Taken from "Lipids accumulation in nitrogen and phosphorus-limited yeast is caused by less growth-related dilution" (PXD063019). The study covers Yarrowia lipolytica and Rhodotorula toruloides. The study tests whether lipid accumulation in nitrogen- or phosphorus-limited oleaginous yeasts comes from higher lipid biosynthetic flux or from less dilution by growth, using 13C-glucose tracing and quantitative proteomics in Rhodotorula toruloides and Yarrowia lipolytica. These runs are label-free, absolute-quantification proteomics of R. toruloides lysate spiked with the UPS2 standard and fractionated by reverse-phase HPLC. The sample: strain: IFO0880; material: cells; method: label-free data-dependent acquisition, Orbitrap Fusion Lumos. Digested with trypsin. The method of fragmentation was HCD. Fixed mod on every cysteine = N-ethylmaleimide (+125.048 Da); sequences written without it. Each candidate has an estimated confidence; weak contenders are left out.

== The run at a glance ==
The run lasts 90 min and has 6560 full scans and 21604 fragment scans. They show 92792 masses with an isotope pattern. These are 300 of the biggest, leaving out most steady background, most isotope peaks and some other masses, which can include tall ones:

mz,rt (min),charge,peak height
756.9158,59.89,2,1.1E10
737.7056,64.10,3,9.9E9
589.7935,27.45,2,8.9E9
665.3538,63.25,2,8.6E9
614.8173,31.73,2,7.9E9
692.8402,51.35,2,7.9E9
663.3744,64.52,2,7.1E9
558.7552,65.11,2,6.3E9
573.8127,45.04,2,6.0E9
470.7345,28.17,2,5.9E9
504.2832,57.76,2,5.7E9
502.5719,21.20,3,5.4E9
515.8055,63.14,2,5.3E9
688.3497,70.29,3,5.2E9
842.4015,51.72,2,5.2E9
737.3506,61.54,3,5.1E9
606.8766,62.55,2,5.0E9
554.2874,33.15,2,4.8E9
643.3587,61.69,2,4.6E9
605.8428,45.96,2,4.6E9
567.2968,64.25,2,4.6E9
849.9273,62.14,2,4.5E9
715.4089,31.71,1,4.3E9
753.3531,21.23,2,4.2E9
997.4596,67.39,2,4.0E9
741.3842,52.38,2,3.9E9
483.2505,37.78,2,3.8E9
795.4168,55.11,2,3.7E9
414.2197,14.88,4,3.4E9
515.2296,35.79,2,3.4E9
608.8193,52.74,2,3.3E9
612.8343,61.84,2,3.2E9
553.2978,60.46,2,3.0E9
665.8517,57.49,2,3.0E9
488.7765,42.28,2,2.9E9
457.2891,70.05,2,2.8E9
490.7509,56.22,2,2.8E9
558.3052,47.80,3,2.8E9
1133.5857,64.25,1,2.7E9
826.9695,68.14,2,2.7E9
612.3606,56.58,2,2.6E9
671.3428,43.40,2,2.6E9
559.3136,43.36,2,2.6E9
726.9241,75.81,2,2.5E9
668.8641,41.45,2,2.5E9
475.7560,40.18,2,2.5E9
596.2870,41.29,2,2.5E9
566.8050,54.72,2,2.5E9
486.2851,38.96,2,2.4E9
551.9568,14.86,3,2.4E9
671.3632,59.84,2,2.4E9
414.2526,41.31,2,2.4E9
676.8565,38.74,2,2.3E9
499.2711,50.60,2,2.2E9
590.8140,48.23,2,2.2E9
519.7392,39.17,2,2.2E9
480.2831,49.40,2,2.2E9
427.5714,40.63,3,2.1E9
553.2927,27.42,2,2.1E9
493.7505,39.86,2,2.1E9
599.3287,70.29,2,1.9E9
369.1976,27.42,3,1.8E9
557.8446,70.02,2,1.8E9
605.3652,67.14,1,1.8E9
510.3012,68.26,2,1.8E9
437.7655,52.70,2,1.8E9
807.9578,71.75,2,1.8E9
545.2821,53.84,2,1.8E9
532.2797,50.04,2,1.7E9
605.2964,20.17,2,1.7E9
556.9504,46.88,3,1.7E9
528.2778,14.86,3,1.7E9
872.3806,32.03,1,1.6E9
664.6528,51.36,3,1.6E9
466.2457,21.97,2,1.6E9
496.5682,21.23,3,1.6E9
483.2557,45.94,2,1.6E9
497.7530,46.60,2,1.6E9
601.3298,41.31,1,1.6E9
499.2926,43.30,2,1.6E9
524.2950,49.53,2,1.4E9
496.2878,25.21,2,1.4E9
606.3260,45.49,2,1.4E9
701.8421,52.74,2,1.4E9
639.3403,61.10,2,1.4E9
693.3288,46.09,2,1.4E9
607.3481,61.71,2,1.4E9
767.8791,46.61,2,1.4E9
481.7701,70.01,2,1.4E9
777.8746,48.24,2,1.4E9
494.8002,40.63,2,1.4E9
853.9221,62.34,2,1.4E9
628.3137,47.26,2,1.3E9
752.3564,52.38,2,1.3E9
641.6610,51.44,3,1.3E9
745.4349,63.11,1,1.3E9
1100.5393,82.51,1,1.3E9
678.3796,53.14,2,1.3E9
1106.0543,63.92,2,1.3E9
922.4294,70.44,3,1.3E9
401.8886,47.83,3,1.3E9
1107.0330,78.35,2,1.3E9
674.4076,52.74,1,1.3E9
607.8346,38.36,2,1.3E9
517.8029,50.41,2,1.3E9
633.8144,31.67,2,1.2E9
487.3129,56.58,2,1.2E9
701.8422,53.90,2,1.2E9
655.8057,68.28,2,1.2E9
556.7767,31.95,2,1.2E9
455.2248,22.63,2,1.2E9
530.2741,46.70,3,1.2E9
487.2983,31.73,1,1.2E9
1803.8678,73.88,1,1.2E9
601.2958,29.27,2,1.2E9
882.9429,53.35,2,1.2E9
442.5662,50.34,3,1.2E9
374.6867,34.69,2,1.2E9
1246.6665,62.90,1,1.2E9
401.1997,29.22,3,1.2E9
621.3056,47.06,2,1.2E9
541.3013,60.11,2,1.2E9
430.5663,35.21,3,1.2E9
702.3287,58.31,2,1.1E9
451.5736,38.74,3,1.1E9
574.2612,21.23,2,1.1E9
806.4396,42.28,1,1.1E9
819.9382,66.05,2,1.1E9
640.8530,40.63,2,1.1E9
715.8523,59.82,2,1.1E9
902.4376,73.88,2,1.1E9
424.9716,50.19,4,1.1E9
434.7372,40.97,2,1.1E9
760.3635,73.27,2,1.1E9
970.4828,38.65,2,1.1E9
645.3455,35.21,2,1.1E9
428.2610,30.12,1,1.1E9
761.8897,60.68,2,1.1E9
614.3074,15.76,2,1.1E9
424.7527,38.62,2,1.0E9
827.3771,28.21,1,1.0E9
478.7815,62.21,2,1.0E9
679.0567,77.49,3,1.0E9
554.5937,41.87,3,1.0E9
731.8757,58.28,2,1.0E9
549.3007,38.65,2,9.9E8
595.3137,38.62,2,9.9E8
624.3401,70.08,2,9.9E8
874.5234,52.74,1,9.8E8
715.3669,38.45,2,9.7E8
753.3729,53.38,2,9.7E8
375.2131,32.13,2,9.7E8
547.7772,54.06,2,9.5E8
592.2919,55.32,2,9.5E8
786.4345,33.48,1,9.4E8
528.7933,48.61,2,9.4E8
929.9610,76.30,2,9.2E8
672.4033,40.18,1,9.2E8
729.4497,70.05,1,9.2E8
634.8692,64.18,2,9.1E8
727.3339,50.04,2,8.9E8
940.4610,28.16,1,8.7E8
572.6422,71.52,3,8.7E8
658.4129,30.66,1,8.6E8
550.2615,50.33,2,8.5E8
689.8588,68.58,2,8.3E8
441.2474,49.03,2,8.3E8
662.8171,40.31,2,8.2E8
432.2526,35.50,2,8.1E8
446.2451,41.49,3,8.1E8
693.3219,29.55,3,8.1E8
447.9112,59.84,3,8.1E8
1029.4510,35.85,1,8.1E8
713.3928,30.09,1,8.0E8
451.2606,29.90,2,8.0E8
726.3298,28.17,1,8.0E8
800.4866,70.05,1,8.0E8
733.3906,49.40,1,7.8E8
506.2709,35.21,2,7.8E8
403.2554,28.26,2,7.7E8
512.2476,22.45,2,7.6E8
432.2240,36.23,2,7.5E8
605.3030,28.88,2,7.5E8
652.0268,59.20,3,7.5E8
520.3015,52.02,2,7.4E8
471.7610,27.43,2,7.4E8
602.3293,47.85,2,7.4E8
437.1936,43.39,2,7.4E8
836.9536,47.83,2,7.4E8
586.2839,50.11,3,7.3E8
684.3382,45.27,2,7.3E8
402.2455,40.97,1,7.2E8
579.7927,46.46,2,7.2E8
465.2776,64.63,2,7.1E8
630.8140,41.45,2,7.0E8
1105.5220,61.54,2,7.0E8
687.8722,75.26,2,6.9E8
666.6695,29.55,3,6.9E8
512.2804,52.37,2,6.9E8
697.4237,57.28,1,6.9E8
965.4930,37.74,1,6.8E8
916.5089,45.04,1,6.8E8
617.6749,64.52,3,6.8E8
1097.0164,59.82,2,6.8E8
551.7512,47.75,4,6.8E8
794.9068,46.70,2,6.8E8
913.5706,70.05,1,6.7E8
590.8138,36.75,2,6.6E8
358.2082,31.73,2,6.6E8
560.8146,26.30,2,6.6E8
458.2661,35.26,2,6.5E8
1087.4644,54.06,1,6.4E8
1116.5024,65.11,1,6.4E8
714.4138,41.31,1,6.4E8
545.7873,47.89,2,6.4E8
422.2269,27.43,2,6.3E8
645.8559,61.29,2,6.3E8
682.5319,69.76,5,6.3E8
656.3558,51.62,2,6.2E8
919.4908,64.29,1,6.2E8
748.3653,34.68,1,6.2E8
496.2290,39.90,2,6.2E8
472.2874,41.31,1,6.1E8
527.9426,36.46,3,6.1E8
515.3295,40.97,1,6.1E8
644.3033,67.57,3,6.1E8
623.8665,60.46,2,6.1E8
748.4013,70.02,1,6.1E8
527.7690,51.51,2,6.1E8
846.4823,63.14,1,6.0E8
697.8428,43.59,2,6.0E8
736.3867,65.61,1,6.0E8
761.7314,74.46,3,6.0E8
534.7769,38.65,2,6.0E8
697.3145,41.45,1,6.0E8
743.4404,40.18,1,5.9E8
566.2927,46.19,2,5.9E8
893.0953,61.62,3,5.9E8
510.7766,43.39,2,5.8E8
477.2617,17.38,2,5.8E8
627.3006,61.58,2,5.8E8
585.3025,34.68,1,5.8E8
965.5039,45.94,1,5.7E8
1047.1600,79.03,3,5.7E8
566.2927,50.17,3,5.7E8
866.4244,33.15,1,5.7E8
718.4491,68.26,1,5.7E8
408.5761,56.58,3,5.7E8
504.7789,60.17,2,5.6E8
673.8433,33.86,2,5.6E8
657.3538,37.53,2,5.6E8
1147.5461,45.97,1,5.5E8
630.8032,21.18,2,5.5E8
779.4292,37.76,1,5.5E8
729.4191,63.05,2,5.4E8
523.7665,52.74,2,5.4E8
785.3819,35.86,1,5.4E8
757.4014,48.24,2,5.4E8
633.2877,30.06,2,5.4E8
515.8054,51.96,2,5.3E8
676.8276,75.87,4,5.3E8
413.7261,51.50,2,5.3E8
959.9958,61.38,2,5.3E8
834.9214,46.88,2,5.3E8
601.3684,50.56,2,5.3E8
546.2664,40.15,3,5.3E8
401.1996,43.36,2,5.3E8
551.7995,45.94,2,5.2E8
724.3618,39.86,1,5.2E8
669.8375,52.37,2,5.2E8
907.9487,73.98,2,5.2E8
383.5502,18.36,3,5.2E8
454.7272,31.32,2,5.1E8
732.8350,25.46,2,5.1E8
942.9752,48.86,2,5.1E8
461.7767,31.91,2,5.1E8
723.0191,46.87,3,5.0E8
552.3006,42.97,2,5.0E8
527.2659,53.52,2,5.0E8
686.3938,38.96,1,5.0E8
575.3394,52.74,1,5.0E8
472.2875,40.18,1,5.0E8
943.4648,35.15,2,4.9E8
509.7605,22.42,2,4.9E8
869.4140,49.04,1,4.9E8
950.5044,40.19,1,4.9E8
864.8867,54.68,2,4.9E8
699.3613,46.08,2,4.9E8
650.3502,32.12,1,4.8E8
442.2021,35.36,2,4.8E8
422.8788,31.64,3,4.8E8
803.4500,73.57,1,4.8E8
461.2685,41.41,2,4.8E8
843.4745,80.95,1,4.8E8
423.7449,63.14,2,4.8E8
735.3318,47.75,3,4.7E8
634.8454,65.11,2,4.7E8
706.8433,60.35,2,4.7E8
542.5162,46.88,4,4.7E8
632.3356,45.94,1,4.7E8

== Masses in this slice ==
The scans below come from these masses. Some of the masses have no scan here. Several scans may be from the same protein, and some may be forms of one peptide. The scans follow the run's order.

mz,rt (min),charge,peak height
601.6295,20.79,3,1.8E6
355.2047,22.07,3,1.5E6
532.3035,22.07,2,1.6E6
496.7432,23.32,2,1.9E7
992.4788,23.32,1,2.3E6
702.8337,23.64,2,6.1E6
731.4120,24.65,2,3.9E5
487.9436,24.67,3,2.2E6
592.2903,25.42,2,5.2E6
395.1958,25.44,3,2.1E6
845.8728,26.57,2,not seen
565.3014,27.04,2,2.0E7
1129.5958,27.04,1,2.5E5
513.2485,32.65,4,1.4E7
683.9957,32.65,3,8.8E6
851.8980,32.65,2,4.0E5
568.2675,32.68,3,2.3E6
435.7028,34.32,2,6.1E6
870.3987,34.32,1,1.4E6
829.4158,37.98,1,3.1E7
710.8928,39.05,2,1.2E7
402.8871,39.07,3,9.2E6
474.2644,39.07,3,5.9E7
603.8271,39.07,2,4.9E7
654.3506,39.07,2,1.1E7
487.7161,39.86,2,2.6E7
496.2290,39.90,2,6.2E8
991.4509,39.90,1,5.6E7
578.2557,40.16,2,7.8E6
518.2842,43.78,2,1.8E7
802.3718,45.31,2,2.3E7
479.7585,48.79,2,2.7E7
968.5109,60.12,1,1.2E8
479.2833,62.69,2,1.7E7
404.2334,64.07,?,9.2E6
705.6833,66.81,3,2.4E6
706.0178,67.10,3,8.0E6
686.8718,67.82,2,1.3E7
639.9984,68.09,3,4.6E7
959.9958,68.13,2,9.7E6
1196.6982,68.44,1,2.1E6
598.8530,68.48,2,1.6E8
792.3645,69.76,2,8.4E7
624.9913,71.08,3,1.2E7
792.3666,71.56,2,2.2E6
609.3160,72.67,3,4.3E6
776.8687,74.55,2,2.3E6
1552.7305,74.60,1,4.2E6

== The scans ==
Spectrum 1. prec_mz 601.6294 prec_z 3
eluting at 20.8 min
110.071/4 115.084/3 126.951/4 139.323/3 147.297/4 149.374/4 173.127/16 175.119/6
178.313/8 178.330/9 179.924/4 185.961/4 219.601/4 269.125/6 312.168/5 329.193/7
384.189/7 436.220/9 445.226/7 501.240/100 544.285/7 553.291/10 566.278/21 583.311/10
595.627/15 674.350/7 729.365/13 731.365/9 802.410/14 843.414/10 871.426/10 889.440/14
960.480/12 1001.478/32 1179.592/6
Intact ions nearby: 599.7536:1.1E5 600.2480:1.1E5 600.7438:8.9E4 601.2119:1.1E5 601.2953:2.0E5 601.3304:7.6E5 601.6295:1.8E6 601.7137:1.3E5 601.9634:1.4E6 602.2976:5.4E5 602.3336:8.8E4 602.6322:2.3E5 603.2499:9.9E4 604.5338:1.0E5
Proposed peptide: RSTTLDGASANGAGGSAPGR (prob. 99%)
Annotated peaks:
ion	m/z
y1	175.119
y3-NH3	312.168
y3	329.193
b9-H2O++	436.220
b9++	445.226
y12++	501.240
y6	544.285
b12++	566.278
p-H2O+++	595.627
b6	674.350
y9	729.365
b7	731.365
b8	802.410
y10	843.414
b9-H2O	871.426
b9	889.440
b10	960.480
y12	1001.478

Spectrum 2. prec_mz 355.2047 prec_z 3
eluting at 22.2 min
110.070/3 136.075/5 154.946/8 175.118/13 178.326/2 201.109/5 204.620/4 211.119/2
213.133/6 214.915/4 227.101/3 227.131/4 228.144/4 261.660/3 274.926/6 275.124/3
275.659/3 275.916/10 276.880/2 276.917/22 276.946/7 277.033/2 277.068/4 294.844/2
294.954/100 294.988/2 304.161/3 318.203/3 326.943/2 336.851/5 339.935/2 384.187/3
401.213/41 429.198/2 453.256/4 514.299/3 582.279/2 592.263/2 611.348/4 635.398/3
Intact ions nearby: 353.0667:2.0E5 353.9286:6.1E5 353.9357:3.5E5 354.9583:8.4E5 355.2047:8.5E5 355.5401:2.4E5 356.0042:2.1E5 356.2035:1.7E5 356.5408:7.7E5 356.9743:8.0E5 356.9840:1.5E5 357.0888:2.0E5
Proposed peptide: ARQPPLPER (prob. 99%)
Annotated peaks:
ion	m/z
y1	175.118
y3++	201.109
b2-NH3	211.119
b4++	227.131
b2	228.144
b5++	275.659
y2	304.161
y3-NH3	384.187
y3	401.213
b4	453.256
y4	514.299
y5	611.348

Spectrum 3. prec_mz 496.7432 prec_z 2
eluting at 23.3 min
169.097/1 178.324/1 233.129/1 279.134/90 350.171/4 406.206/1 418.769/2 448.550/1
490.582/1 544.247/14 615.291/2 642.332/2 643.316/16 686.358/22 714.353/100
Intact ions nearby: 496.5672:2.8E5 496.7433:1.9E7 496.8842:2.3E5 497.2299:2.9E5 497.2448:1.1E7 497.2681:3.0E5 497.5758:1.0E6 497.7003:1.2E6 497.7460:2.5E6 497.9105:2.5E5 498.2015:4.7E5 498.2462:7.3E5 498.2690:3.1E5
Proposed peptide: ARNSDVAPY (prob. 99%)
Annotated peaks:
ion	m/z
AP internal	169.097
y2	279.134
y3	350.171
b8++	406.206
b5	544.247
b6	643.316
a7	686.358
b7	714.353

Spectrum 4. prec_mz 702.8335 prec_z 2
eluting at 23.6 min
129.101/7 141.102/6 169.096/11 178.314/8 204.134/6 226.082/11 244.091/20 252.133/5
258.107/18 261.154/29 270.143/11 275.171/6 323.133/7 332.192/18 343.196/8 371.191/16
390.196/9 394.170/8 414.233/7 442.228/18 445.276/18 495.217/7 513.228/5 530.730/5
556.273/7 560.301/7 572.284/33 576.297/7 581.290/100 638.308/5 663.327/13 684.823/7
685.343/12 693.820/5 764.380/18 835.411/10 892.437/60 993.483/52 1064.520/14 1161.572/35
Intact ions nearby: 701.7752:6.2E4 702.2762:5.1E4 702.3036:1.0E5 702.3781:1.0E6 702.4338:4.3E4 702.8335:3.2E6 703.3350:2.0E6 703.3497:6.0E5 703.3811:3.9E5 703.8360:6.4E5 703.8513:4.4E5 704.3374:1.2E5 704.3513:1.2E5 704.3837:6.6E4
Proposed peptide: ENPATGATSSVDAGK (prob. 99%)
Annotated peaks:
ion	m/z
y1-H2O	129.101
PA-CO internal	141.102
PA internal	169.096
y2	204.134
b2-H2O	226.082
b2	244.091
PAT-H2O internal	252.133
PAT internal	270.143
y3	275.171
b3-H2O	323.133
y4	390.196
b4-H2O	394.170
b5-H2O	495.217
b5	513.228
y13-H2O++	572.284
y6	576.297
y13++	581.290
y14++	638.308
y7	663.327
p-H2O++	693.820
y8	764.380
y9	835.411
y10	892.437
y11	993.483
y12	1064.520
y13	1161.572

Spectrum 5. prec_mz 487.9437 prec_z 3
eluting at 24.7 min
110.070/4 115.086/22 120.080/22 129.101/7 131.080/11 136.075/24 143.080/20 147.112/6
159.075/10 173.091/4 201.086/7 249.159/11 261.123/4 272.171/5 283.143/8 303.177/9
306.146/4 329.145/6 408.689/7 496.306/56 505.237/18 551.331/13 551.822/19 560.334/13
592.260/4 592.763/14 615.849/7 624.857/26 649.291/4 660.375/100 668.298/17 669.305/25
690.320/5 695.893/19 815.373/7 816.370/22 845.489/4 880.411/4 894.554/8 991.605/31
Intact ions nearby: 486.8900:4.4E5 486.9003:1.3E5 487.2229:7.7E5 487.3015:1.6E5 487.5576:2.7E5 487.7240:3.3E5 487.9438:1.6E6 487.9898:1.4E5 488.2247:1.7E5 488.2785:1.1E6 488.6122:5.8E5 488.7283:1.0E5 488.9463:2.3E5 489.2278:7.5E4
Proposed peptide: AAAEQPPARPVQVK (prob. 99%)
Annotated peaks:
ion	m/z
a2	115.086
y1-H2O	129.101
b2	143.080
y1	147.112
AE-CO internal	173.091
AE internal	201.086
AEQ internal	329.145
y9++	496.306
y10-NH3++	551.822
y10++	560.334
y11-H2O++	615.849
y11++	624.857
y12++	660.375
y13++	695.893
y8	894.554
y9	991.605

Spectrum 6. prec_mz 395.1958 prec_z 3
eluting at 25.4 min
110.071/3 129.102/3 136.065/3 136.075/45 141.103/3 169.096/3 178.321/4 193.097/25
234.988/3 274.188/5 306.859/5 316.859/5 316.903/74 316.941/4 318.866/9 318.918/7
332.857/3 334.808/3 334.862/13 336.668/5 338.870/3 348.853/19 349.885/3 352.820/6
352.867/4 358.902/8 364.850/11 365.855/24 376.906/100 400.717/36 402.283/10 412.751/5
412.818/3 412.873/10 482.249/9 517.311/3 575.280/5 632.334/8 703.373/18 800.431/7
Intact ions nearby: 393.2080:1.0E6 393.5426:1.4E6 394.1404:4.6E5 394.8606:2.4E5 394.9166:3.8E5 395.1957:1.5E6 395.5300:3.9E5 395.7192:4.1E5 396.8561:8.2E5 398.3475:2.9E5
Proposed peptide: GYYPADDVRK (prob. 99%)
Annotated peaks:
ion	m/z
y1-H2O	129.102
imm. Y	136.075
a2	193.097
y7++	400.717
y3	402.283
y8++	482.249
y4	517.311
y5	632.334
y6	703.373
y7	800.431

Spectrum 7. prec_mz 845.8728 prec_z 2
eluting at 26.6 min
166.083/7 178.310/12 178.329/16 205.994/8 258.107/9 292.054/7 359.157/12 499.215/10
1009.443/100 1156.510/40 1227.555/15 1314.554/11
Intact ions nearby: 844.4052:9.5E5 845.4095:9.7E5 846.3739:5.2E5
Proposed peptide: SSTTSAFPTSSSSNDSK (prob. 60%); or something unlisted (prob. 40%)
Annotated peaks:
ion	m/z
b3-H2O	258.107
b4-H2O	359.157
y10	1009.443
y11	1156.510
y12	1227.555

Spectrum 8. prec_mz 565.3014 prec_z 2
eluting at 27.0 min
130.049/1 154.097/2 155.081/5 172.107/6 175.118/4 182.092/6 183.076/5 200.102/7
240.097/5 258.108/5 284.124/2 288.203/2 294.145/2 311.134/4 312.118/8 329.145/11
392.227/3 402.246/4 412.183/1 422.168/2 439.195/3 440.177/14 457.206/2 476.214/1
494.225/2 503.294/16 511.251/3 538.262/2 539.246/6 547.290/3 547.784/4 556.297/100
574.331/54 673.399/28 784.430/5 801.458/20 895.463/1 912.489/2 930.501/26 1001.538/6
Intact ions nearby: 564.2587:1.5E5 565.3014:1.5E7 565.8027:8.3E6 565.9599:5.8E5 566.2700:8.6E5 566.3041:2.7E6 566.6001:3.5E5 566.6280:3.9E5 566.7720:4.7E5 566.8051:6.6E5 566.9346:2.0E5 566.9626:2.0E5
Proposed peptide: QAEQVATNLR (prob. 99%)
Annotated peaks:
ion	m/z
a2	172.107
y1	175.118
b2-H2O	182.092
b2-NH3	183.076
b2	200.102
EQ-H2O internal	240.097
EQ internal	258.108
y2	288.203
b3-H2O	311.134
b3-NH3	312.118
b3	329.145
y7-H2O++	392.227
y3	402.246
b4-H2O	439.195
b4-NH3	440.177
b4	457.206
y4	503.294
b5-H2O	538.262
b5-NH3	539.246
p-H2O++	556.297
y5	574.331
y6	673.399
y7-NH3	784.430
y7	801.458
y8-H2O	912.489
y8	930.501
y9	1001.538

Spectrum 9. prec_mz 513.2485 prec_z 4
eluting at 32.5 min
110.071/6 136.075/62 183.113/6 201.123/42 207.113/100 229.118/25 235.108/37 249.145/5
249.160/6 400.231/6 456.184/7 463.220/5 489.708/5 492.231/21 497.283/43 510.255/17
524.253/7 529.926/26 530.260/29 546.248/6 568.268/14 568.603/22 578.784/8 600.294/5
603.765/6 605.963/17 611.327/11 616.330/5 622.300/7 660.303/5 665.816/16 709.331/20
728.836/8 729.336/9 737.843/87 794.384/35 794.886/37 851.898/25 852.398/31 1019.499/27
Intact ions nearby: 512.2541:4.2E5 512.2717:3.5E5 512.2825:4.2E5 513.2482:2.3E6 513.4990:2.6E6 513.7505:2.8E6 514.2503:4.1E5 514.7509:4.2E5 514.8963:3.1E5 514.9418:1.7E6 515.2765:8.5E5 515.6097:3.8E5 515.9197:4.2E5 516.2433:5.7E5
Proposed peptide: AYLDLGSSSHPSSHNPPQR (prob. 99%)
Annotated peaks:
ion	m/z
imm. H	110.071
imm. Y	136.075
LD-CO internal	201.123
a2	207.113
LD internal	229.118
b2	235.108
y4++	249.145
y3	400.231
b4	463.220
y14+++	492.231
y4	497.283
y9++	510.255
y15+++	529.926
y15+++ M+1	530.260
y16+++	568.268
y16+++ M+1	568.603
y10++	578.784
y17+++	605.963
y5	611.327
y11++	622.300
y12++	665.816
y13++	709.331
y14-H2O++	728.836
y14-NH3++	729.336
y14++	737.843
y15++	794.384
y15++ M+1	794.886
y16++	851.898
y16++ M+1	852.398
y9	1019.499

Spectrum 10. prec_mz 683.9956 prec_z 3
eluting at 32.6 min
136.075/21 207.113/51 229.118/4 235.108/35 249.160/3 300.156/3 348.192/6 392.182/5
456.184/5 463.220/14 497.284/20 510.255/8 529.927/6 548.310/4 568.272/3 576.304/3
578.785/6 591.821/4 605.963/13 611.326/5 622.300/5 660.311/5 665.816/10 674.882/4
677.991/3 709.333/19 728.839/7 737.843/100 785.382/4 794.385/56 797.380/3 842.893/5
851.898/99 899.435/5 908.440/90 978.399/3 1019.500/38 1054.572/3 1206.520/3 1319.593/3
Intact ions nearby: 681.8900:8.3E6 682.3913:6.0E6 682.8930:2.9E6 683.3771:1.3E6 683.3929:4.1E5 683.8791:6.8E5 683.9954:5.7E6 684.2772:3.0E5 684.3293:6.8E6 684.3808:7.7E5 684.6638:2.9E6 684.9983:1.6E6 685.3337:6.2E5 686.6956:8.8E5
The same neutral mass as scan 9, in a different charge state and at about the same time. Recurring here: scan 9's y11++, y12++, y13++, y14++, y15++, y16++, y16+++ and y17+++.
Proposed peptide: AYLDLGSSSHPSSHNPPQR (prob. 99%)
Annotated peaks:
ion	m/z
imm. Y	136.075
a2	207.113
LD internal	229.118
b2	235.108
b3	348.192
YLD internal	392.182
b4	463.220
y4	497.284
y9++	510.255
a5	548.310
y16+++	568.272
b5	576.304
y10++	578.785
y17+++	605.963
y5	611.326
y11++	622.300
y12++	665.816
p-H2O+++	677.991
y13++	709.333
y14-H2O++	728.839
y14++	737.843
y15-H2O++	785.382
y15++	794.385
y16-H2O++	842.893
y16++	851.898
y17-H2O++	899.435
y17++	908.440
y9	1019.500

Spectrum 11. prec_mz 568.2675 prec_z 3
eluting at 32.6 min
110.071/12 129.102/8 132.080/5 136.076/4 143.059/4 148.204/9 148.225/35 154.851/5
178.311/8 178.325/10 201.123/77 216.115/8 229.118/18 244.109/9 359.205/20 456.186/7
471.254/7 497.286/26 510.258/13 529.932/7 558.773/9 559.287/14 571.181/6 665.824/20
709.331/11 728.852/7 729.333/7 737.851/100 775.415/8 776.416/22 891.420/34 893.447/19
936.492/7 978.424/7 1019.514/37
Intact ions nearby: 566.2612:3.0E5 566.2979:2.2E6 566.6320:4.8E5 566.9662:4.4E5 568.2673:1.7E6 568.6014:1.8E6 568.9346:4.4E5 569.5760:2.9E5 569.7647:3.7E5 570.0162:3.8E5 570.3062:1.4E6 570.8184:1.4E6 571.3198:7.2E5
Relative to scan 9, the neutral mass is about 347.18 Da lighter. Recurring here: scan 9's y4, y9, y9++, y12++, y13++, y14++ and y15+++.
Proposed peptide: DLGSSSHPSSHNPPQR (prob. 90%)
Annotated peaks:
ion	m/z
imm. H	110.071
a2	201.123
b2	229.118
y4	497.286
y9++	510.258
y15+++	529.932
y12++	665.824
y13++	709.331
y14-H2O++	728.852
y14-NH3++	729.333
y14++	737.851
y9	1019.514

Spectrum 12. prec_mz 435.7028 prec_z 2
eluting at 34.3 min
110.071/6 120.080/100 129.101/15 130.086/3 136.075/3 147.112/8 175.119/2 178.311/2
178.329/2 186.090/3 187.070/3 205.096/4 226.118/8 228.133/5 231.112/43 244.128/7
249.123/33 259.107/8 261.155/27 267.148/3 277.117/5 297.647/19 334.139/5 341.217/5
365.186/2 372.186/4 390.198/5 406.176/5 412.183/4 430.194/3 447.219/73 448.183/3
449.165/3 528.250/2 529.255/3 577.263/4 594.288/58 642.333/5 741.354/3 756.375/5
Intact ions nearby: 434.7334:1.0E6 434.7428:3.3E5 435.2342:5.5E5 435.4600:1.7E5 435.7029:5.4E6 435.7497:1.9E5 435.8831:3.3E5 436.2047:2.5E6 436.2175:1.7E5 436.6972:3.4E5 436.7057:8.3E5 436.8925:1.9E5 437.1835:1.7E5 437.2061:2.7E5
Proposed peptide: EFFGENK (prob. 99%)
Annotated peaks:
ion	m/z
imm. F	120.080
y1-H2O	129.101
y1-NH3	130.086
y1	147.112
GE internal	187.070
FG internal	205.096
y2-NH3	244.128
a2	249.123
b2-H2O	259.107
y2	261.155
b2	277.117
y5++	297.647
FGE internal	334.139
y3-H2O	372.186
y3	390.198
b3-H2O	406.176
y4-NH3	430.194
y4	447.219
FGEN internal	448.183
y5-NH3	577.263
y5	594.288
y6	741.354

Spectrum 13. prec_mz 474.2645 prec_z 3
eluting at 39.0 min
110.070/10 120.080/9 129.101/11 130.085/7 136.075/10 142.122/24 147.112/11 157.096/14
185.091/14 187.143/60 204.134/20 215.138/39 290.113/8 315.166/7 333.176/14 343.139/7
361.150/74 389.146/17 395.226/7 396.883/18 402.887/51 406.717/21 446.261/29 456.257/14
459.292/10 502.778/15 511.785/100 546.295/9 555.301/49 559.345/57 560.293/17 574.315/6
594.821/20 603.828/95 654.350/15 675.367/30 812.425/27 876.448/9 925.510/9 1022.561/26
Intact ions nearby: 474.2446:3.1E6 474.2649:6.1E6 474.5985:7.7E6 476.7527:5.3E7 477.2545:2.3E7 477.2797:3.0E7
Proposed peptide: ITPSPLHTDAQLK (prob. 99%)
Annotated peaks:
ion	m/z
imm. H	110.070
y1-H2O	129.101
y1-NH3	130.085
y1	147.112
PS-CO internal	157.096
PS internal	185.091
a2	187.143
b2	215.138
PSPL internal	395.226
y11+++	402.887
y7++	406.717
y4	459.292
y9-H2O++	502.778
y9++	511.785
y10-H2O++	546.295
y10++	555.301
y5	574.315
y11-H2O++	594.821
y11++	603.828
y12++	654.350
y6	675.367
y7	812.425
y8	925.510
y9	1022.561

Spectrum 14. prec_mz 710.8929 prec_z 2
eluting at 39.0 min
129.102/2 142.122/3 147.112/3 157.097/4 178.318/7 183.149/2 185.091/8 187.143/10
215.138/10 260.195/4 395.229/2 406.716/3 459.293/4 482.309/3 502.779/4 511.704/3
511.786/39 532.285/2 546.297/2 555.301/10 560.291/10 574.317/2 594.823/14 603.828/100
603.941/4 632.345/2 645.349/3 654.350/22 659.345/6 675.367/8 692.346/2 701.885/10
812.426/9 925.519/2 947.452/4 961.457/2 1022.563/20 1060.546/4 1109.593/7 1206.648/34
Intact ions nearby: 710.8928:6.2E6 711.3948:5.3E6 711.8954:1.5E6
The same neutral mass as scan 13, at another charge and at about the same time. Recurring here: scan 13's y6, y7, y7++, y9, y9++, y10++, y11++ and y12++.
Proposed peptide: ITPSPLHTDAQLK (prob. 99%)
Annotated peaks:
ion	m/z
y1-H2O	129.102
y1	147.112
PS-CO internal	157.097
PS internal	185.091
a2	187.143
b2	215.138
y2	260.195
PSPL internal	395.229
y7++	406.716
y4	459.293
y9-H2O++	502.779
y9++	511.786
PSPLH internal	532.285
y10-H2O++	546.297
y10++	555.301
y5	574.317
y11-H2O++	594.823
y11++	603.828
y12-H2O++	645.349
y12++	654.350
y6	675.367
p-H2O++	701.885
y7	812.426
y9	1022.563
y10	1109.593
y11	1206.648

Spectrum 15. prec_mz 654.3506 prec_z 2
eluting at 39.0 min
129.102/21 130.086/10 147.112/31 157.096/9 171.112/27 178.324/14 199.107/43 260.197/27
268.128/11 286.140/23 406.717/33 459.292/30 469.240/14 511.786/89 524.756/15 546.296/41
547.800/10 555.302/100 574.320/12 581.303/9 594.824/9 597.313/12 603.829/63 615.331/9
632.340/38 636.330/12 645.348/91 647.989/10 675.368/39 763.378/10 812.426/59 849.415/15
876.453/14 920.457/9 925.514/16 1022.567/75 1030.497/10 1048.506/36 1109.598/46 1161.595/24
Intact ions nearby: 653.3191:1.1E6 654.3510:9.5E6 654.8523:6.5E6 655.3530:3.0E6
Relative to scan 14, the neutral mass is about 113.08 Da lighter. The two peak together, so the shorter may have broken off the longer in the ion source. Shared peaks include that scan's y6, y7, y7++, y9, y9++, y10, y10++ and y11++.
Proposed peptide: TPSPLHTDAQLK (prob. 99%)
Annotated peaks:
ion	m/z
y1-H2O	129.102
y1-NH3	130.086
y1	147.112
a2	171.112
b2	199.107
y2	260.197
b3-H2O	268.128
b3	286.140
y7++	406.717
y4	459.292
y9++	511.786
b10++	524.756
y10-H2O++	546.296
y10++	555.302
y5	574.320
b11++	581.303
y11-H2O++	594.824
y11++	603.829
b6-H2O	615.331
p-H2O++	645.348
y6	675.368
y7	812.426
b8	849.415
b9	920.457
y8	925.514
y9	1022.567
b10-H2O	1030.497
b10	1048.506
y10	1109.598
b11	1161.595

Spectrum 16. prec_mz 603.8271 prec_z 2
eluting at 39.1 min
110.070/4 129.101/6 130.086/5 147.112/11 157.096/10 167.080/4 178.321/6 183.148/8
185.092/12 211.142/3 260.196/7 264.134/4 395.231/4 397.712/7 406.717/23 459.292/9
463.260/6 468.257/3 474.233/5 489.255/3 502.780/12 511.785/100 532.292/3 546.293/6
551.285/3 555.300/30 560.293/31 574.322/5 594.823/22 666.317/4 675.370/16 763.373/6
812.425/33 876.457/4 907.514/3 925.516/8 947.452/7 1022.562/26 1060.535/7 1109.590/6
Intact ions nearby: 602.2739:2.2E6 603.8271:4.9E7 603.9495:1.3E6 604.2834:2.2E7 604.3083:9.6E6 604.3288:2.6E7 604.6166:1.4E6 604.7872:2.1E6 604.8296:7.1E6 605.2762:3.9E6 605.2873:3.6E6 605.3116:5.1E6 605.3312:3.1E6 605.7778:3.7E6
Relative to scan 15, the neutral mass is about 101.05 Da lighter. The two peak together, so the shorter may have broken off the longer in the ion source. The peaks in common include that scan's y6, y7, y7++, y8, y9, y9++, y10 and y10++. Shifted by that mass, divided by the ion's charge: that scan's b3 to 185.092 (b2 here), b10 to 947.452 (b9 here), b10++ to 474.233 (b9++ here), b11 to 1060.535 (b10 here).
Proposed peptide: PSPLHTDAQLK (prob. 99%)
Annotated peaks:
ion	m/z
imm. H	110.070
y1-H2O	129.101
y1-NH3	130.086
y1	147.112
a2	157.096
b2-H2O	167.080
PL-CO internal	183.148
b2	185.092
PL internal	211.142
y2	260.196
b3-H2O	264.134
b4	395.231
y7-H2O++	397.712
y7++	406.717
y4	459.292
y8++	463.260
b9++	474.233
y9-H2O++	502.780
y9++	511.785
b5	532.292
y10-H2O++	546.293
y10++	555.300
y5	574.322
p-H2O++	594.823
y6	675.370
y7	812.425
y8-H2O	907.514
y8	925.516
b9	947.452
y9	1022.562
b10	1060.535
y10	1109.590

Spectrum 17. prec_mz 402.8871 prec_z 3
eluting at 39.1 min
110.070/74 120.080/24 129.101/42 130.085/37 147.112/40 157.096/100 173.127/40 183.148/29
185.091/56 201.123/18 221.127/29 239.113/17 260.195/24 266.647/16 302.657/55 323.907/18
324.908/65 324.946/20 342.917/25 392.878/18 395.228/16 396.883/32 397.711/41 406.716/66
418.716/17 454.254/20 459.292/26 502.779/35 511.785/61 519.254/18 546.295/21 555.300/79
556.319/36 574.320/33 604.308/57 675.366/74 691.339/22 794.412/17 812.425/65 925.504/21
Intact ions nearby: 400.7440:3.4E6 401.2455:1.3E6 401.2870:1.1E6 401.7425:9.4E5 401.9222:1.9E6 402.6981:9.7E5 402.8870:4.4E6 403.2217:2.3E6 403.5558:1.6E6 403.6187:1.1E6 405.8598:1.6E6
The same neutral mass as scan 16, at another charge and at about the same time. Shared peaks include scan 16's y4, y5, y6, y7, y7++, y8, y9++ and y10++.
Proposed peptide: PSPLHTDAQLK (prob. 99%)
Annotated peaks:
ion	m/z
imm. H	110.070
y1-H2O	129.101
y1-NH3	130.085
y1	147.112
a2	157.096
b2	185.091
HT internal	239.113
y2	260.195
b5++	266.647
b4	395.228
p-H2O+++	396.883
y7-H2O++	397.711
y7++	406.716
y8-H2O++	454.254
y4	459.292
y9-H2O++	502.779
y9++	511.785
y10-H2O++	546.295
y10++	555.300
y5	574.320
y6	675.366
y7-H2O	794.412
y7	812.425
y8	925.504

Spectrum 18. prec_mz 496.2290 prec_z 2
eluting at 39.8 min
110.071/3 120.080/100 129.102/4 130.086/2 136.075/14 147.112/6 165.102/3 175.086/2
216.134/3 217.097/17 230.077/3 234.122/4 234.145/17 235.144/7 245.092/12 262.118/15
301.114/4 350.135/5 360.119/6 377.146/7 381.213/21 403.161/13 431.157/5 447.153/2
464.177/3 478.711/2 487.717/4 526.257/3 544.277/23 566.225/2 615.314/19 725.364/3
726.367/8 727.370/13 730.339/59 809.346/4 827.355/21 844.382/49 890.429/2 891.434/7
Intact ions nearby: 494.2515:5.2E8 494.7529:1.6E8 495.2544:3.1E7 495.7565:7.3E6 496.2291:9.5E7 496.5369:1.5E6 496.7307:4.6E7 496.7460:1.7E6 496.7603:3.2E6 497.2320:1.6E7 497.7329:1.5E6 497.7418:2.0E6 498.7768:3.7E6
Proposed peptide: FNDAYFSK (prob. 99%)
Annotated peaks:
ion	m/z
imm. F	120.080
y1-H2O	129.102
y1-NH3	130.086
imm. Y	136.075
y1	147.112
y2-H2O	216.134
ND internal	230.077
a2	234.122
y2	234.145
b2-NH3	245.092
b2	262.118
NDA internal	301.114
DAY internal	350.135
b3-NH3	360.119
b3	377.146
y3	381.213
b4-NH3	431.157
NDAY internal	464.177
p-NH3++	487.717
y4	544.277
y5	615.314
y6	730.339
y7-NH3	827.355
y7	844.382

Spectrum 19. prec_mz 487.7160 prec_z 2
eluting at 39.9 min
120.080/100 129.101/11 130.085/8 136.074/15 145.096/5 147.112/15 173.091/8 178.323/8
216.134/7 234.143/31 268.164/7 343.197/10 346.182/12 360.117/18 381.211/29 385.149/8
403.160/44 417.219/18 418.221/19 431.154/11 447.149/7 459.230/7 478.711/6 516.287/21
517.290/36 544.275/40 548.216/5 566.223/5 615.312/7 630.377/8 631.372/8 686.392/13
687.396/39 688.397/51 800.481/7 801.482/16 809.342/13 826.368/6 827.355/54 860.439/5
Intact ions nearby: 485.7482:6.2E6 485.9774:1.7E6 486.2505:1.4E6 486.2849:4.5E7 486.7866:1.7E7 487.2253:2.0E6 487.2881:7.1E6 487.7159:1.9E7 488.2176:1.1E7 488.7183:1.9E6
Compared with scan 18, this peptide measures about 17.03 Da lighter. The peaks in common include that scan's y1, y2, y3, y4 and y5. Shifted by that mass: scan 18's b3 to 360.117, y7 to 827.355.
Proposed peptide: FN(-17.03)DAYFSK (prob. 75%); or something unlisted (prob. 25%)
Annotated peaks:
ion	m/z
imm. F	120.080
y1-H2O	129.101
y1-NH3	130.085
imm. Y	136.074
y1	147.112
y2-H2O	216.134
y2	234.143
b3	360.117
y3	381.211
a4	403.160
b4	431.154
N(-17.03)DAY internal	447.149
p-H2O++	478.711
y4	544.275
y5	615.312
y7-H2O	809.342
y7	827.355

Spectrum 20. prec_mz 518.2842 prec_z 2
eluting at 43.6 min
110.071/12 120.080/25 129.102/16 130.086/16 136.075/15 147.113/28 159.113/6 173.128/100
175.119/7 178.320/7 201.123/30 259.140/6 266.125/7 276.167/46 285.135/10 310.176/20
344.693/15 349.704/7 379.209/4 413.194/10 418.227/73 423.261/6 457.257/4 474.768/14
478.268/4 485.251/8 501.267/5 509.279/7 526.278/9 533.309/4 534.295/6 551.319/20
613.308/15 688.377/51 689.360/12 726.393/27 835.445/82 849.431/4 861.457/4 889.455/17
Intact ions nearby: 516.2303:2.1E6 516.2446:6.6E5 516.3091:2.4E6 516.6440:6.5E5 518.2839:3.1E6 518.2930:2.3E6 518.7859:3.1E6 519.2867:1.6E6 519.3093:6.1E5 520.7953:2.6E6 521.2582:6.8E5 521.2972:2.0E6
Proposed peptide: SLFHQLYK (prob. 99%)
Annotated peaks:
ion	m/z
imm. H	110.071
imm. F	120.080
y1-H2O	129.102
y1-NH3	130.086
imm. Y	136.075
y1	147.113
a2	173.128
b2	201.123
HQ internal	266.125
FH internal	285.135
y2	310.176
y5++	344.693
HQL internal	379.209
FHQ internal	413.194
y6++	418.227
y3	423.261
a4	457.257
y7++	474.768
b4	485.251
p-H2O++	509.279
LFHQ internal	526.278
y4-H2O	533.309
y4-NH3	534.295
y4	551.319
b5	613.308
y5	688.377
b6	726.393
y6	835.445
a7	861.457
b7	889.455

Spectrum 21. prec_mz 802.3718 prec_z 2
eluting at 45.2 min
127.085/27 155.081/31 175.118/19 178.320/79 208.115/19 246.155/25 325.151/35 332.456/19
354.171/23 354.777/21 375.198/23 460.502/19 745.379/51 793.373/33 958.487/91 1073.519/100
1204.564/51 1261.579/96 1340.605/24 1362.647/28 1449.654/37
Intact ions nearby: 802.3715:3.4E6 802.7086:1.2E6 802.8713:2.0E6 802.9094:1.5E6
Proposed peptide: GPSTGMDGGVEQLEAR (prob. 99%)
Annotated peaks:
ion	m/z
a2	127.085
b2	155.081
y1	175.118
y2	246.155
b4-H2O	325.151
y3	375.198
y6	745.379
p-H2O++	793.373
y9	958.487
y10	1073.519
y11	1204.564
y12	1261.579
y14	1449.654

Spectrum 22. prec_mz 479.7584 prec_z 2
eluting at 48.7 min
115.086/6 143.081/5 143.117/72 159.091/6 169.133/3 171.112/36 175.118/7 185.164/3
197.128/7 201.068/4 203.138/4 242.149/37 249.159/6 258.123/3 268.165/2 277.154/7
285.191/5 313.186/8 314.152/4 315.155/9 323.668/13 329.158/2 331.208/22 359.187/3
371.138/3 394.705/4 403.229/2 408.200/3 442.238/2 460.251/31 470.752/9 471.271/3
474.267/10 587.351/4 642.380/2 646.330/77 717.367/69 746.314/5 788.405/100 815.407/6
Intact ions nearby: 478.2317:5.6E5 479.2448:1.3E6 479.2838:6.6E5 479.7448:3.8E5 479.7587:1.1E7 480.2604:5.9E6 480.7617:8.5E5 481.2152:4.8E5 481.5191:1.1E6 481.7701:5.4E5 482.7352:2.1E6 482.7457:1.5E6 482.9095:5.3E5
Proposed peptide: GLAAWEGVR (prob. 99%)
Annotated peaks:
ion	m/z
AA-CO internal	115.086
AA internal	143.081
a2	143.117
imm. W	159.091
b2	171.112
y1	175.118
b3	242.149
AW internal	258.123
a4	285.191
b4	313.186
y5-NH3++	315.155
y5++	323.668
AAW internal	329.158
y3	331.208
y6++	359.187
y7++	394.705
y4-H2O	442.238
y4	460.251
p-H2O++	470.752
y5	646.330
y6	717.367
y7	788.405

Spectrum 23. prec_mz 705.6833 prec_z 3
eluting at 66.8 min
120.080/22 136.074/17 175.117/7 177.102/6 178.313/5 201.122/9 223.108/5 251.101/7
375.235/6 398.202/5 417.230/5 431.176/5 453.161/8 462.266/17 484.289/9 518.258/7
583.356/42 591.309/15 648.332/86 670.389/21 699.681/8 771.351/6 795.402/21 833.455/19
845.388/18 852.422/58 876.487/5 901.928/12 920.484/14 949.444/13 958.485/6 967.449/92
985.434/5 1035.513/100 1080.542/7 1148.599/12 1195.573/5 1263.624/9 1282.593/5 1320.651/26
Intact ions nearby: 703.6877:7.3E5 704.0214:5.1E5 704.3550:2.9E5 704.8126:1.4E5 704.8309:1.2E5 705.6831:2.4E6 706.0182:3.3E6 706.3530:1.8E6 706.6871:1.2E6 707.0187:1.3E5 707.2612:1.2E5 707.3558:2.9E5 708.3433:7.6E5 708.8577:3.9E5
Proposed peptide: DRVLVSYSDIDGFGESTVR (prob. 99%)
Annotated peaks:
ion	m/z
imm. F	120.080
imm. Y	136.074
y1	175.117
b3-H2O++	177.102
TV internal	201.122
SY-CO internal	223.108
SY internal	251.101
y3	375.235
y7++	398.202
b7++	417.230
SDID internal	431.176
SYSD internal	453.161
y4	462.266
b4	484.289
b9++	518.258
b5	583.356
y5	591.309
y6	648.332
b6	670.389
p-H2O+++	699.681
y7	795.402
b7	833.455
y8	852.422
b8	920.484
y9-H2O	949.444
y9	967.449
b9	1035.513
y10	1080.542
b10	1148.599
y11	1195.573
b11	1263.624
y12	1282.593
b12	1320.651

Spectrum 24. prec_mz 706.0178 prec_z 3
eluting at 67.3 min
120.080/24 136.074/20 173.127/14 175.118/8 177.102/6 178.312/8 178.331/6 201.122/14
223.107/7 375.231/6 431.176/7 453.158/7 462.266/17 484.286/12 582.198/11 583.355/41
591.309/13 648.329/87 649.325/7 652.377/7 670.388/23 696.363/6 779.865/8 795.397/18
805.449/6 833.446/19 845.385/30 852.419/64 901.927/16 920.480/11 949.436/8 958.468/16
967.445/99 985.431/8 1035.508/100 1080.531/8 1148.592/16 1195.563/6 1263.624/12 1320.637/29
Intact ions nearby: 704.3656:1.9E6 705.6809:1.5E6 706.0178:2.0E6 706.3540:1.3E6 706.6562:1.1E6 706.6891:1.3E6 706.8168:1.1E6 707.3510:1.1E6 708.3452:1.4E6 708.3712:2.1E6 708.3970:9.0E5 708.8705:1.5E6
Proposed peptide: DRVLVSYSDIDGFGESTVR isolated at M+1 (prob. 99%)
Annotated peaks:
ion	m/z
imm. F	120.080
imm. Y	136.074
TV-CO internal	173.127
y1	175.118
b3-H2O++	177.102
TV internal	201.122
y3	375.231
SDID internal	431.176
SYSD internal	453.158
y4	462.266
b4	484.286
b5	583.355
y5	591.309
y6	648.329
b6-H2O	652.377
b6	670.388
y7	795.397
a7	805.449
b7	833.446
y8	852.419
b8	920.480
y9-H2O	949.436
y9	967.445
b9	1035.508
y10	1080.531
b10	1148.592
y11	1195.563
b11	1263.624
b12	1320.637

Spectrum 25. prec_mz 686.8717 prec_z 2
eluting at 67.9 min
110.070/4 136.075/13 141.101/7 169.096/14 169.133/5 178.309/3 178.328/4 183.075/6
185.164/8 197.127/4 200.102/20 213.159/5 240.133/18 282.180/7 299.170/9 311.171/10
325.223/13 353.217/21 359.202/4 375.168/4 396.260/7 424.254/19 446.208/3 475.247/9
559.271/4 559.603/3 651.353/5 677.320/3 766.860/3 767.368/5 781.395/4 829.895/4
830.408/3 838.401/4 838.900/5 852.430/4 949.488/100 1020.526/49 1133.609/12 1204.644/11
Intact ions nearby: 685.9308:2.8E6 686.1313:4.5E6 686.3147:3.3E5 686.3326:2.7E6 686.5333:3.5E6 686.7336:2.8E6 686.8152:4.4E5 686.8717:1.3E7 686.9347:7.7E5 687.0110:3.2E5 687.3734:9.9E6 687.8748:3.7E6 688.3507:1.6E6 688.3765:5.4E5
Proposed peptide: APAIAPAFFQPSR (prob. 99%)
Annotated peaks:
ion	m/z
a2	141.101
b2	169.096
b3	240.133
PAI internal	282.180
a4	325.223
b4	353.217
y3	359.202
a5	396.260
b5	424.254
y8++	475.247
y12++	651.353
y6	781.395
y7	852.430
y8	949.488
y9	1020.526
y10	1133.609
y11	1204.644

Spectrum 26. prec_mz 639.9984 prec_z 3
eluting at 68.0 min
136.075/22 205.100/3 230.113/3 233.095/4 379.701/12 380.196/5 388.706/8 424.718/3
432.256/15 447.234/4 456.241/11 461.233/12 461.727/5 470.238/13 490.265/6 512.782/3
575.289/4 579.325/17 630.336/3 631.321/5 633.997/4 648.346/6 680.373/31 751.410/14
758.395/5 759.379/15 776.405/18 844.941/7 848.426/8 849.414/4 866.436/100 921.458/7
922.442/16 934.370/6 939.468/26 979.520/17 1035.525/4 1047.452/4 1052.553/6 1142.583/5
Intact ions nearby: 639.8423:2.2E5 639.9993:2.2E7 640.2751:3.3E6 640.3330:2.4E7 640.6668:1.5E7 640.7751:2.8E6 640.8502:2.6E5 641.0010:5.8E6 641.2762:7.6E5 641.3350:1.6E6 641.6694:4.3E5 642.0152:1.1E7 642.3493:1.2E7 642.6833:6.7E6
Proposed peptide: QTPHLAQYLN(+0.98)ATFGLSR (prob. 99%)
Annotated peaks:
ion	m/z
imm. Y	136.075
b2	230.113
b7-H2O++	379.701
b7-NH3++	380.196
b7++	388.706
y8-H2O++	424.718
y4	432.256
b8-H2O++	461.233
b8-NH3++	461.727
b8++	470.238
y9++	490.265
b10-H2O++	575.289
y5	579.325
b6-H2O	630.336
b6-NH3	631.321
p-H2O+++	633.997
b6	648.346
y6	680.373
y7	751.410
b7-H2O	758.395
b7-NH3	759.379
b7	776.405
y15++	844.941
y8-H2O	848.426
y8-NH3	849.414
y8	866.436
b8-H2O	921.458
b8-NH3	922.442
b8	939.468
y9	979.520
b9-NH3	1035.525
b9	1052.553
y10	1142.583

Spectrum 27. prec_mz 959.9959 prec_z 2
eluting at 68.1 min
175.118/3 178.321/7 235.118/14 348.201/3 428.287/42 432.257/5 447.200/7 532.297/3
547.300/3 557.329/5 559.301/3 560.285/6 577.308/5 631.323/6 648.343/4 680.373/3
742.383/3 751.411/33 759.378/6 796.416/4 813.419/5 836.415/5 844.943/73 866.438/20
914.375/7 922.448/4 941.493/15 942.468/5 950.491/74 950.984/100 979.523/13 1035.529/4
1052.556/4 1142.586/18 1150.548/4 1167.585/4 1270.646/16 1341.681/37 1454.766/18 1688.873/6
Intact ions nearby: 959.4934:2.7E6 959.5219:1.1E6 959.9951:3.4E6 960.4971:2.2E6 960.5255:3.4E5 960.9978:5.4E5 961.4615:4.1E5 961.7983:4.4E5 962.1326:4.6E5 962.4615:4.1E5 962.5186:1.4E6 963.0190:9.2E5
Proposed peptide: QTPHLAQYLN(+0.98)ATFGLSR isolated at M+1 (prob. 90%)
Annotated peaks:
ion	m/z
y1	175.118
PH internal	235.118
PHL internal	348.201
y4	432.257
b4-NH3	447.200
PHLAQ internal	547.300
b5-H2O	559.301
b5-NH3	560.285
b5	577.308
b6-NH3	631.323
b6	648.343
y6	680.373
y7	751.411
b7-NH3	759.378
y14++	796.416
y15++	844.943
y8	866.438
b8-NH3	922.448
p-H2O++	950.491
p-NH3++	950.984
y9	979.523
b9-NH3	1035.529
b9	1052.556
y10	1142.586
b10-NH3	1150.548
b10	1167.585
y11	1270.646
y12	1341.681
y13	1454.766
y15	1688.873

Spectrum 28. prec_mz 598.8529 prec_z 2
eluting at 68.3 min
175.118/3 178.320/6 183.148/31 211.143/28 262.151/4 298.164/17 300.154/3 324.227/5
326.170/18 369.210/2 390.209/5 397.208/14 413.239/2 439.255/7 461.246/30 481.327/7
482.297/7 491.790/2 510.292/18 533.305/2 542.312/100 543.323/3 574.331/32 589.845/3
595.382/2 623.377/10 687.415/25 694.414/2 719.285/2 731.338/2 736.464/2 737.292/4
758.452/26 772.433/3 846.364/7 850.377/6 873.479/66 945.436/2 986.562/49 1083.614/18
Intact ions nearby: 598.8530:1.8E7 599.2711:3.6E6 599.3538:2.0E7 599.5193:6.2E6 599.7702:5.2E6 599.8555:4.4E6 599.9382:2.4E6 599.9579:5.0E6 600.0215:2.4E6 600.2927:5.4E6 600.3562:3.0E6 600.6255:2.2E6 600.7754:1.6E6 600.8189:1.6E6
Proposed peptide: IPLDALIAQSR (prob. 99%)
Annotated peaks:
ion	m/z
y1	175.118
a2	183.148
b2	211.143
y2	262.151
LDA internal	300.154
b3	324.227
PLD internal	326.170
y3	390.209
PLDA internal	397.208
LDAL internal	413.239
b4	439.255
y4	461.246
a5	482.297
b5	510.292
y10-H2O++	533.305
y10++	542.312
y5	574.331
p-H2O++	589.845
a6	595.382
b6	623.377
y6	687.415
b7	736.464
y7	758.452
y8	873.479
y9	986.562
y10	1083.614

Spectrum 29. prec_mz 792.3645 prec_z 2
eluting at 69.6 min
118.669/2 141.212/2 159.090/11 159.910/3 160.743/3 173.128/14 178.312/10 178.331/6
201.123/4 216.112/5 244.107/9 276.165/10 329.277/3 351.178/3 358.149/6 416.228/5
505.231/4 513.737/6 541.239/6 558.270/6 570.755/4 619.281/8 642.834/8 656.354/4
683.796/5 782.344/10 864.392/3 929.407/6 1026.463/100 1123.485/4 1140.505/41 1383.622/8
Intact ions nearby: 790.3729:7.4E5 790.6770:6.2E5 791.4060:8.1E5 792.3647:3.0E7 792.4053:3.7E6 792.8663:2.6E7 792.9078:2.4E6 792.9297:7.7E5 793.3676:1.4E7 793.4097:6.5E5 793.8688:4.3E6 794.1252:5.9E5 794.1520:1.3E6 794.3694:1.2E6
Proposed peptide: SIGWNPFYNNDTR (prob. 99%)
Annotated peaks:
ion	m/z
imm. W	159.090
a2	173.128
b2	201.123
GW-CO internal	216.112
GW internal	244.107
y2	276.165
GWN internal	358.149
y4	505.231
y8++	513.737
b5-NH3	541.239
b5	558.270
y9++	570.755
y5	619.281
y11-NH3++	683.796
y6	782.344
y7	929.407
y8	1026.463
y9-NH3	1123.485
y9	1140.505
y11	1383.622

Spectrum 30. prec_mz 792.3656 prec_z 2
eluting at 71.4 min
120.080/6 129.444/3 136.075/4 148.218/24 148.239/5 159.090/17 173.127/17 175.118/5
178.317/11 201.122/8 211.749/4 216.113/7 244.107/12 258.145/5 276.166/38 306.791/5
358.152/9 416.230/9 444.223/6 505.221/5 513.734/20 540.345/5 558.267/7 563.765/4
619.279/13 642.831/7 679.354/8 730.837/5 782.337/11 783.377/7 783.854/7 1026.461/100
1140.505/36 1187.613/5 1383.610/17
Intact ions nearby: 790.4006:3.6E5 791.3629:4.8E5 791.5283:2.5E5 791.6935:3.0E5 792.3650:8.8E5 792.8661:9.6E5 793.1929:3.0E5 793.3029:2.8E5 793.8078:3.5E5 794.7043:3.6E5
The same precursor as scan 29, but 2 min later. Recurring here: scan 29's b5, y2, y5, y6, y8, y8++, y9 and y11.
Proposed peptide: SIGWNPFYNNDTR (prob. 99%)
Annotated peaks:
ion	m/z
imm. F	120.080
imm. Y	136.075
imm. W	159.090
a2	173.127
y1	175.118
b2	201.122
GW-CO internal	216.113
GW internal	244.107
b3	258.145
y2	276.166
GWN internal	358.152
a4	416.230
b4	444.223
y8-NH3++	505.221
y8++	513.734
b5	558.267
y5	619.279
y6	782.337
p-NH3++	783.854
y8	1026.461
y9	1140.505
y11	1383.610

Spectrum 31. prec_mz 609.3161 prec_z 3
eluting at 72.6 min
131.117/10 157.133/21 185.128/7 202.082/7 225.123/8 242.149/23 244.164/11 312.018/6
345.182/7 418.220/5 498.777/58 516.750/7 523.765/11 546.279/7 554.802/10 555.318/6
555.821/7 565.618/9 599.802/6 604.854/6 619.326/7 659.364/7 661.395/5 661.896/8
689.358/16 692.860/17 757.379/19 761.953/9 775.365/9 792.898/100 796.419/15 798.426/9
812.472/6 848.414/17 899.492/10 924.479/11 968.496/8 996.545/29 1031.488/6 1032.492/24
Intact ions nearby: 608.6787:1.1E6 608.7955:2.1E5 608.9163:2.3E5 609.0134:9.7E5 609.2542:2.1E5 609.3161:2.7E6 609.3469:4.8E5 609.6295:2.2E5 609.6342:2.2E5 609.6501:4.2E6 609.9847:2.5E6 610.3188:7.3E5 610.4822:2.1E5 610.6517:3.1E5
Proposed peptide: LQAEFEALQHLQGWR (prob. 99%)
Annotated peaks:
ion	m/z
AL-CO internal	157.133
AL internal	185.128
b2-NH3	225.123
b2	242.149
y3	418.220
y4	546.279
y9++	554.802
y10++	619.326
y5	659.364
y11++	692.860
y12++	757.379
y13++	792.898
y6	796.419
y14-NH3++	848.414
y7	924.479

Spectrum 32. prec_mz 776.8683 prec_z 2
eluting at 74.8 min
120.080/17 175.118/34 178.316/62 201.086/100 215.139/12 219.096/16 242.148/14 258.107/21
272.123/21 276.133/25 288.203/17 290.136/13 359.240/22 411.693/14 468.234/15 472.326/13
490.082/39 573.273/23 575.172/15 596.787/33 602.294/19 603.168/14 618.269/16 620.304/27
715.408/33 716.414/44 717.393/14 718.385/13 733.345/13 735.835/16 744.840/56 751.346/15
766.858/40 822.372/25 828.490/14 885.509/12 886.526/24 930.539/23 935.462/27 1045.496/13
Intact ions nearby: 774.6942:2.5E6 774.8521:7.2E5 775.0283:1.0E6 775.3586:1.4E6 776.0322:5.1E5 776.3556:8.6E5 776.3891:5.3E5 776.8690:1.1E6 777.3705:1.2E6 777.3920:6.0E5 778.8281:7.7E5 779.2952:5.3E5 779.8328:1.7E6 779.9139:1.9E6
Proposed peptide: FQSSAVMALQEAAEA (prob. 99%)
Annotated peaks:
ion	m/z
imm. F	120.080
y2-H2O	201.086
y2	219.096
y3-H2O	272.123
b2	276.133
y3	290.136
b6-H2O	602.294
y6	618.269
b6	620.304
b7	751.346
b8	822.372
b9	935.462
b10-H2O	1045.496

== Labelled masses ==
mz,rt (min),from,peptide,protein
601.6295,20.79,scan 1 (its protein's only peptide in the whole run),RSTTLDGASANGAGGSAPGR,LysM domain-containing protein (A0A2T0AEN2) (rests on one peptide)
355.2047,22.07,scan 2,ARQPPLPER,Protein-S-isoprenylcysteine O-methyltransferase (A0A0K3C6K4)
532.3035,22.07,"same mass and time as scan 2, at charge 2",ARQPPLPER,Protein-S-isoprenylcysteine O-methyltransferase (A0A0K3C6K4)
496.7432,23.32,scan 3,ARNSDVAPY,RHTO0S22e02014g1_1 (A0A061BGF8)
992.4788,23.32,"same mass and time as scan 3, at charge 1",ARNSDVAPY,RHTO0S22e02014g1_1 (A0A061BGF8)
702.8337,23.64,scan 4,ENPATGATSSVDAGK,Proteophosphoglycan ppg4 (A0A0K3C8R8)
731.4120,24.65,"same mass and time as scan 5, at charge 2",AAAEQPPARPVQVK,Protein-S-isoprenylcysteine O-methyltransferase (A0A0K3C6K4)
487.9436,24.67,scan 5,AAAEQPPARPVQVK,Protein-S-isoprenylcysteine O-methyltransferase (A0A0K3C6K4)
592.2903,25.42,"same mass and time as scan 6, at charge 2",GYYPADDVRK,RHTO0S22e02014g1_1 (A0A061BGF8)
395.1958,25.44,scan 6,GYYPADDVRK,RHTO0S22e02014g1_1 (A0A061BGF8)
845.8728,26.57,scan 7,SSTTSAFPTSSSSNDSK (uncertain),"Riboflavin kinase (A0A061BIG6), if the peptide is right"
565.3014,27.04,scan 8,QAEQVATNLR,Snare protein syntaxin 18/UFE1 (A0A0K3CKT9)
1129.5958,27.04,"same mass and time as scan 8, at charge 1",QAEQVATNLR,Snare protein syntaxin 18/UFE1 (A0A0K3CKT9)
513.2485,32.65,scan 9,AYLDLGSSSHPSSHNPPQR,Snare protein syntaxin 18/UFE1 (A0A0K3CKT9)
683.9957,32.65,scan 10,AYLDLGSSSHPSSHNPPQR,Snare protein syntaxin 18/UFE1 (A0A0K3CKT9)
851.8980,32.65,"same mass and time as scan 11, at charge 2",DLGSSSHPSSHNPPQR,Snare protein syntaxin 18/UFE1 (A0A0K3CKT9)
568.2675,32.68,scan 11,DLGSSSHPSSHNPPQR,Snare protein syntaxin 18/UFE1 (A0A0K3CKT9)
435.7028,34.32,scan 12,EFFGENK,RHTO0S22e02014g1_1 (A0A061BGF8)
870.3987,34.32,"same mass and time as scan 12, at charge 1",EFFGENK,RHTO0S22e02014g1_1 (A0A061BGF8)
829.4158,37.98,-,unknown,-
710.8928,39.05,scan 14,ITPSPLHTDAQLK,5-aminolevulinate synthase (A0A0K3CB84)
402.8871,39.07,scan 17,PSPLHTDAQLK,5-aminolevulinate synthase (A0A0K3CB84)
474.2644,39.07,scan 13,ITPSPLHTDAQLK,5-aminolevulinate synthase (A0A0K3CB84)
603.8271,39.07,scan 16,PSPLHTDAQLK,5-aminolevulinate synthase (A0A0K3CB84)
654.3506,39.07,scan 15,TPSPLHTDAQLK,5-aminolevulinate synthase (A0A0K3CB84)
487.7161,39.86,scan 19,FN(-17.03)DAYFSK (uncertain),"RHTO0S22e02014g1_1 (A0A061BGF8), if the peptide is right"
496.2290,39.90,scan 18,FNDAYFSK,RHTO0S22e02014g1_1 (A0A061BGF8)
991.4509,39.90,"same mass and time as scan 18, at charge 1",FNDAYFSK,RHTO0S22e02014g1_1 (A0A061BGF8)
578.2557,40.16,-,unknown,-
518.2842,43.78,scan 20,SLFHQLYK,Proteophosphoglycan ppg4 (A0A0K3C8R8)
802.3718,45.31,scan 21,GPSTGMDGGVEQLEAR,Protein-S-isoprenylcysteine O-methyltransferase (A0A0K3C6K4)
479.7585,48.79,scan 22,GLAAWEGVR,Snare protein syntaxin 18/UFE1 (A0A0K3CKT9)
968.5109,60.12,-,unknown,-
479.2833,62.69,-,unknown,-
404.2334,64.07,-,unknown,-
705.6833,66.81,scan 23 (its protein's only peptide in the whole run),DRVLVSYSDIDGFGESTVR,purine-nucleoside phosphorylase (A0A2T0A691) (rests on one peptide)
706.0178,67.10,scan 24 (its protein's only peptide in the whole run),DRVLVSYSDIDGFGESTVR isolated at M+1,purine-nucleoside phosphorylase (A0A2T0A691) (rests on one peptide)
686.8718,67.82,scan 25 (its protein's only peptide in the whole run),APAIAPAFFQPSR,Peptidase S54 rhomboid domain-containing protein (A0A0K3CNI0) (rests on one peptide)
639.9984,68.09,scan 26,QTPHLAQYLN(+0.98)ATFGLSR,RHTO0S22e02014g1_1 (A0A061BGF8)
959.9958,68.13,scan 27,QTPHLAQYLN(+0.98)ATFGLSR isolated at M+1,RHTO0S22e02014g1_1 (A0A061BGF8)
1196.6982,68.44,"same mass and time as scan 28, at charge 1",IPLDALIAQSR,Protein-S-isoprenylcysteine O-methyltransferase (A0A0K3C6K4)
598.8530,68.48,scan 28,IPLDALIAQSR,Protein-S-isoprenylcysteine O-methyltransferase (A0A0K3C6K4)
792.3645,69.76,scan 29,SIGWNPFYNNDTR,Riboflavin kinase (A0A061BIG6)
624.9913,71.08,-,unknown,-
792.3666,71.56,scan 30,SIGWNPFYNNDTR,Riboflavin kinase (A0A061BIG6)
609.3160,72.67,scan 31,LQAEFEALQHLQGWR,Proteophosphoglycan ppg4 (A0A0K3C8R8)
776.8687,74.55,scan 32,FQSSAVMALQEAAEA,Histone-fold-containing protein (A0A2T0AHS0)
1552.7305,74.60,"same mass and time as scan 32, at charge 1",FQSSAVMALQEAAEA,Histone-fold-containing protein (A0A2T0AHS0)

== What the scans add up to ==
- Scans 2, 5, 21 and 28: 4 peptides of Protein-S-isoprenylcysteine O-methyltransferase (FGENESH: predicted gene_2.309, A0A0K3C6K4). These scans cover residues 6-19, 229-239, 304-312 and 650-665 of its 1433 residues.
- Scans 3, 6, 12, 18, 26 and 27: 5 peptides of RHTO0S22e02014g1_1 (RHTO0S_22e02014g, A0A061BGF8). These scans cover residues 2-10, 46-55, 140-147, 159-165 and 191-207 of its 216 residues. Scan 19 may belong here too.
- Scans 4, 20 and 31: 3 peptides of Proteophosphoglycan ppg4 (FGENESH: predicted gene_1.741, A0A0K3C8R8). These scans cover residues 44-58, 857-864 and 1081-1095 of its 1307 residues.
- Scans 8, 9, 10, 11 and 22: 4 peptides of Snare protein syntaxin 18/UFE1 (FGENESH: predicted gene_9.282, A0A0K3CKT9). These scans cover residues 48-57, 69-87 and 94-102 of its 393 residues.
- Scans 13, 14, 15, 16 and 17: 3 peptides of 5-aminolevulinate synthase (FGENESH: predicted gene_1.272, A0A0K3CB84). These scans cover residues 549-561 of its 646 residues.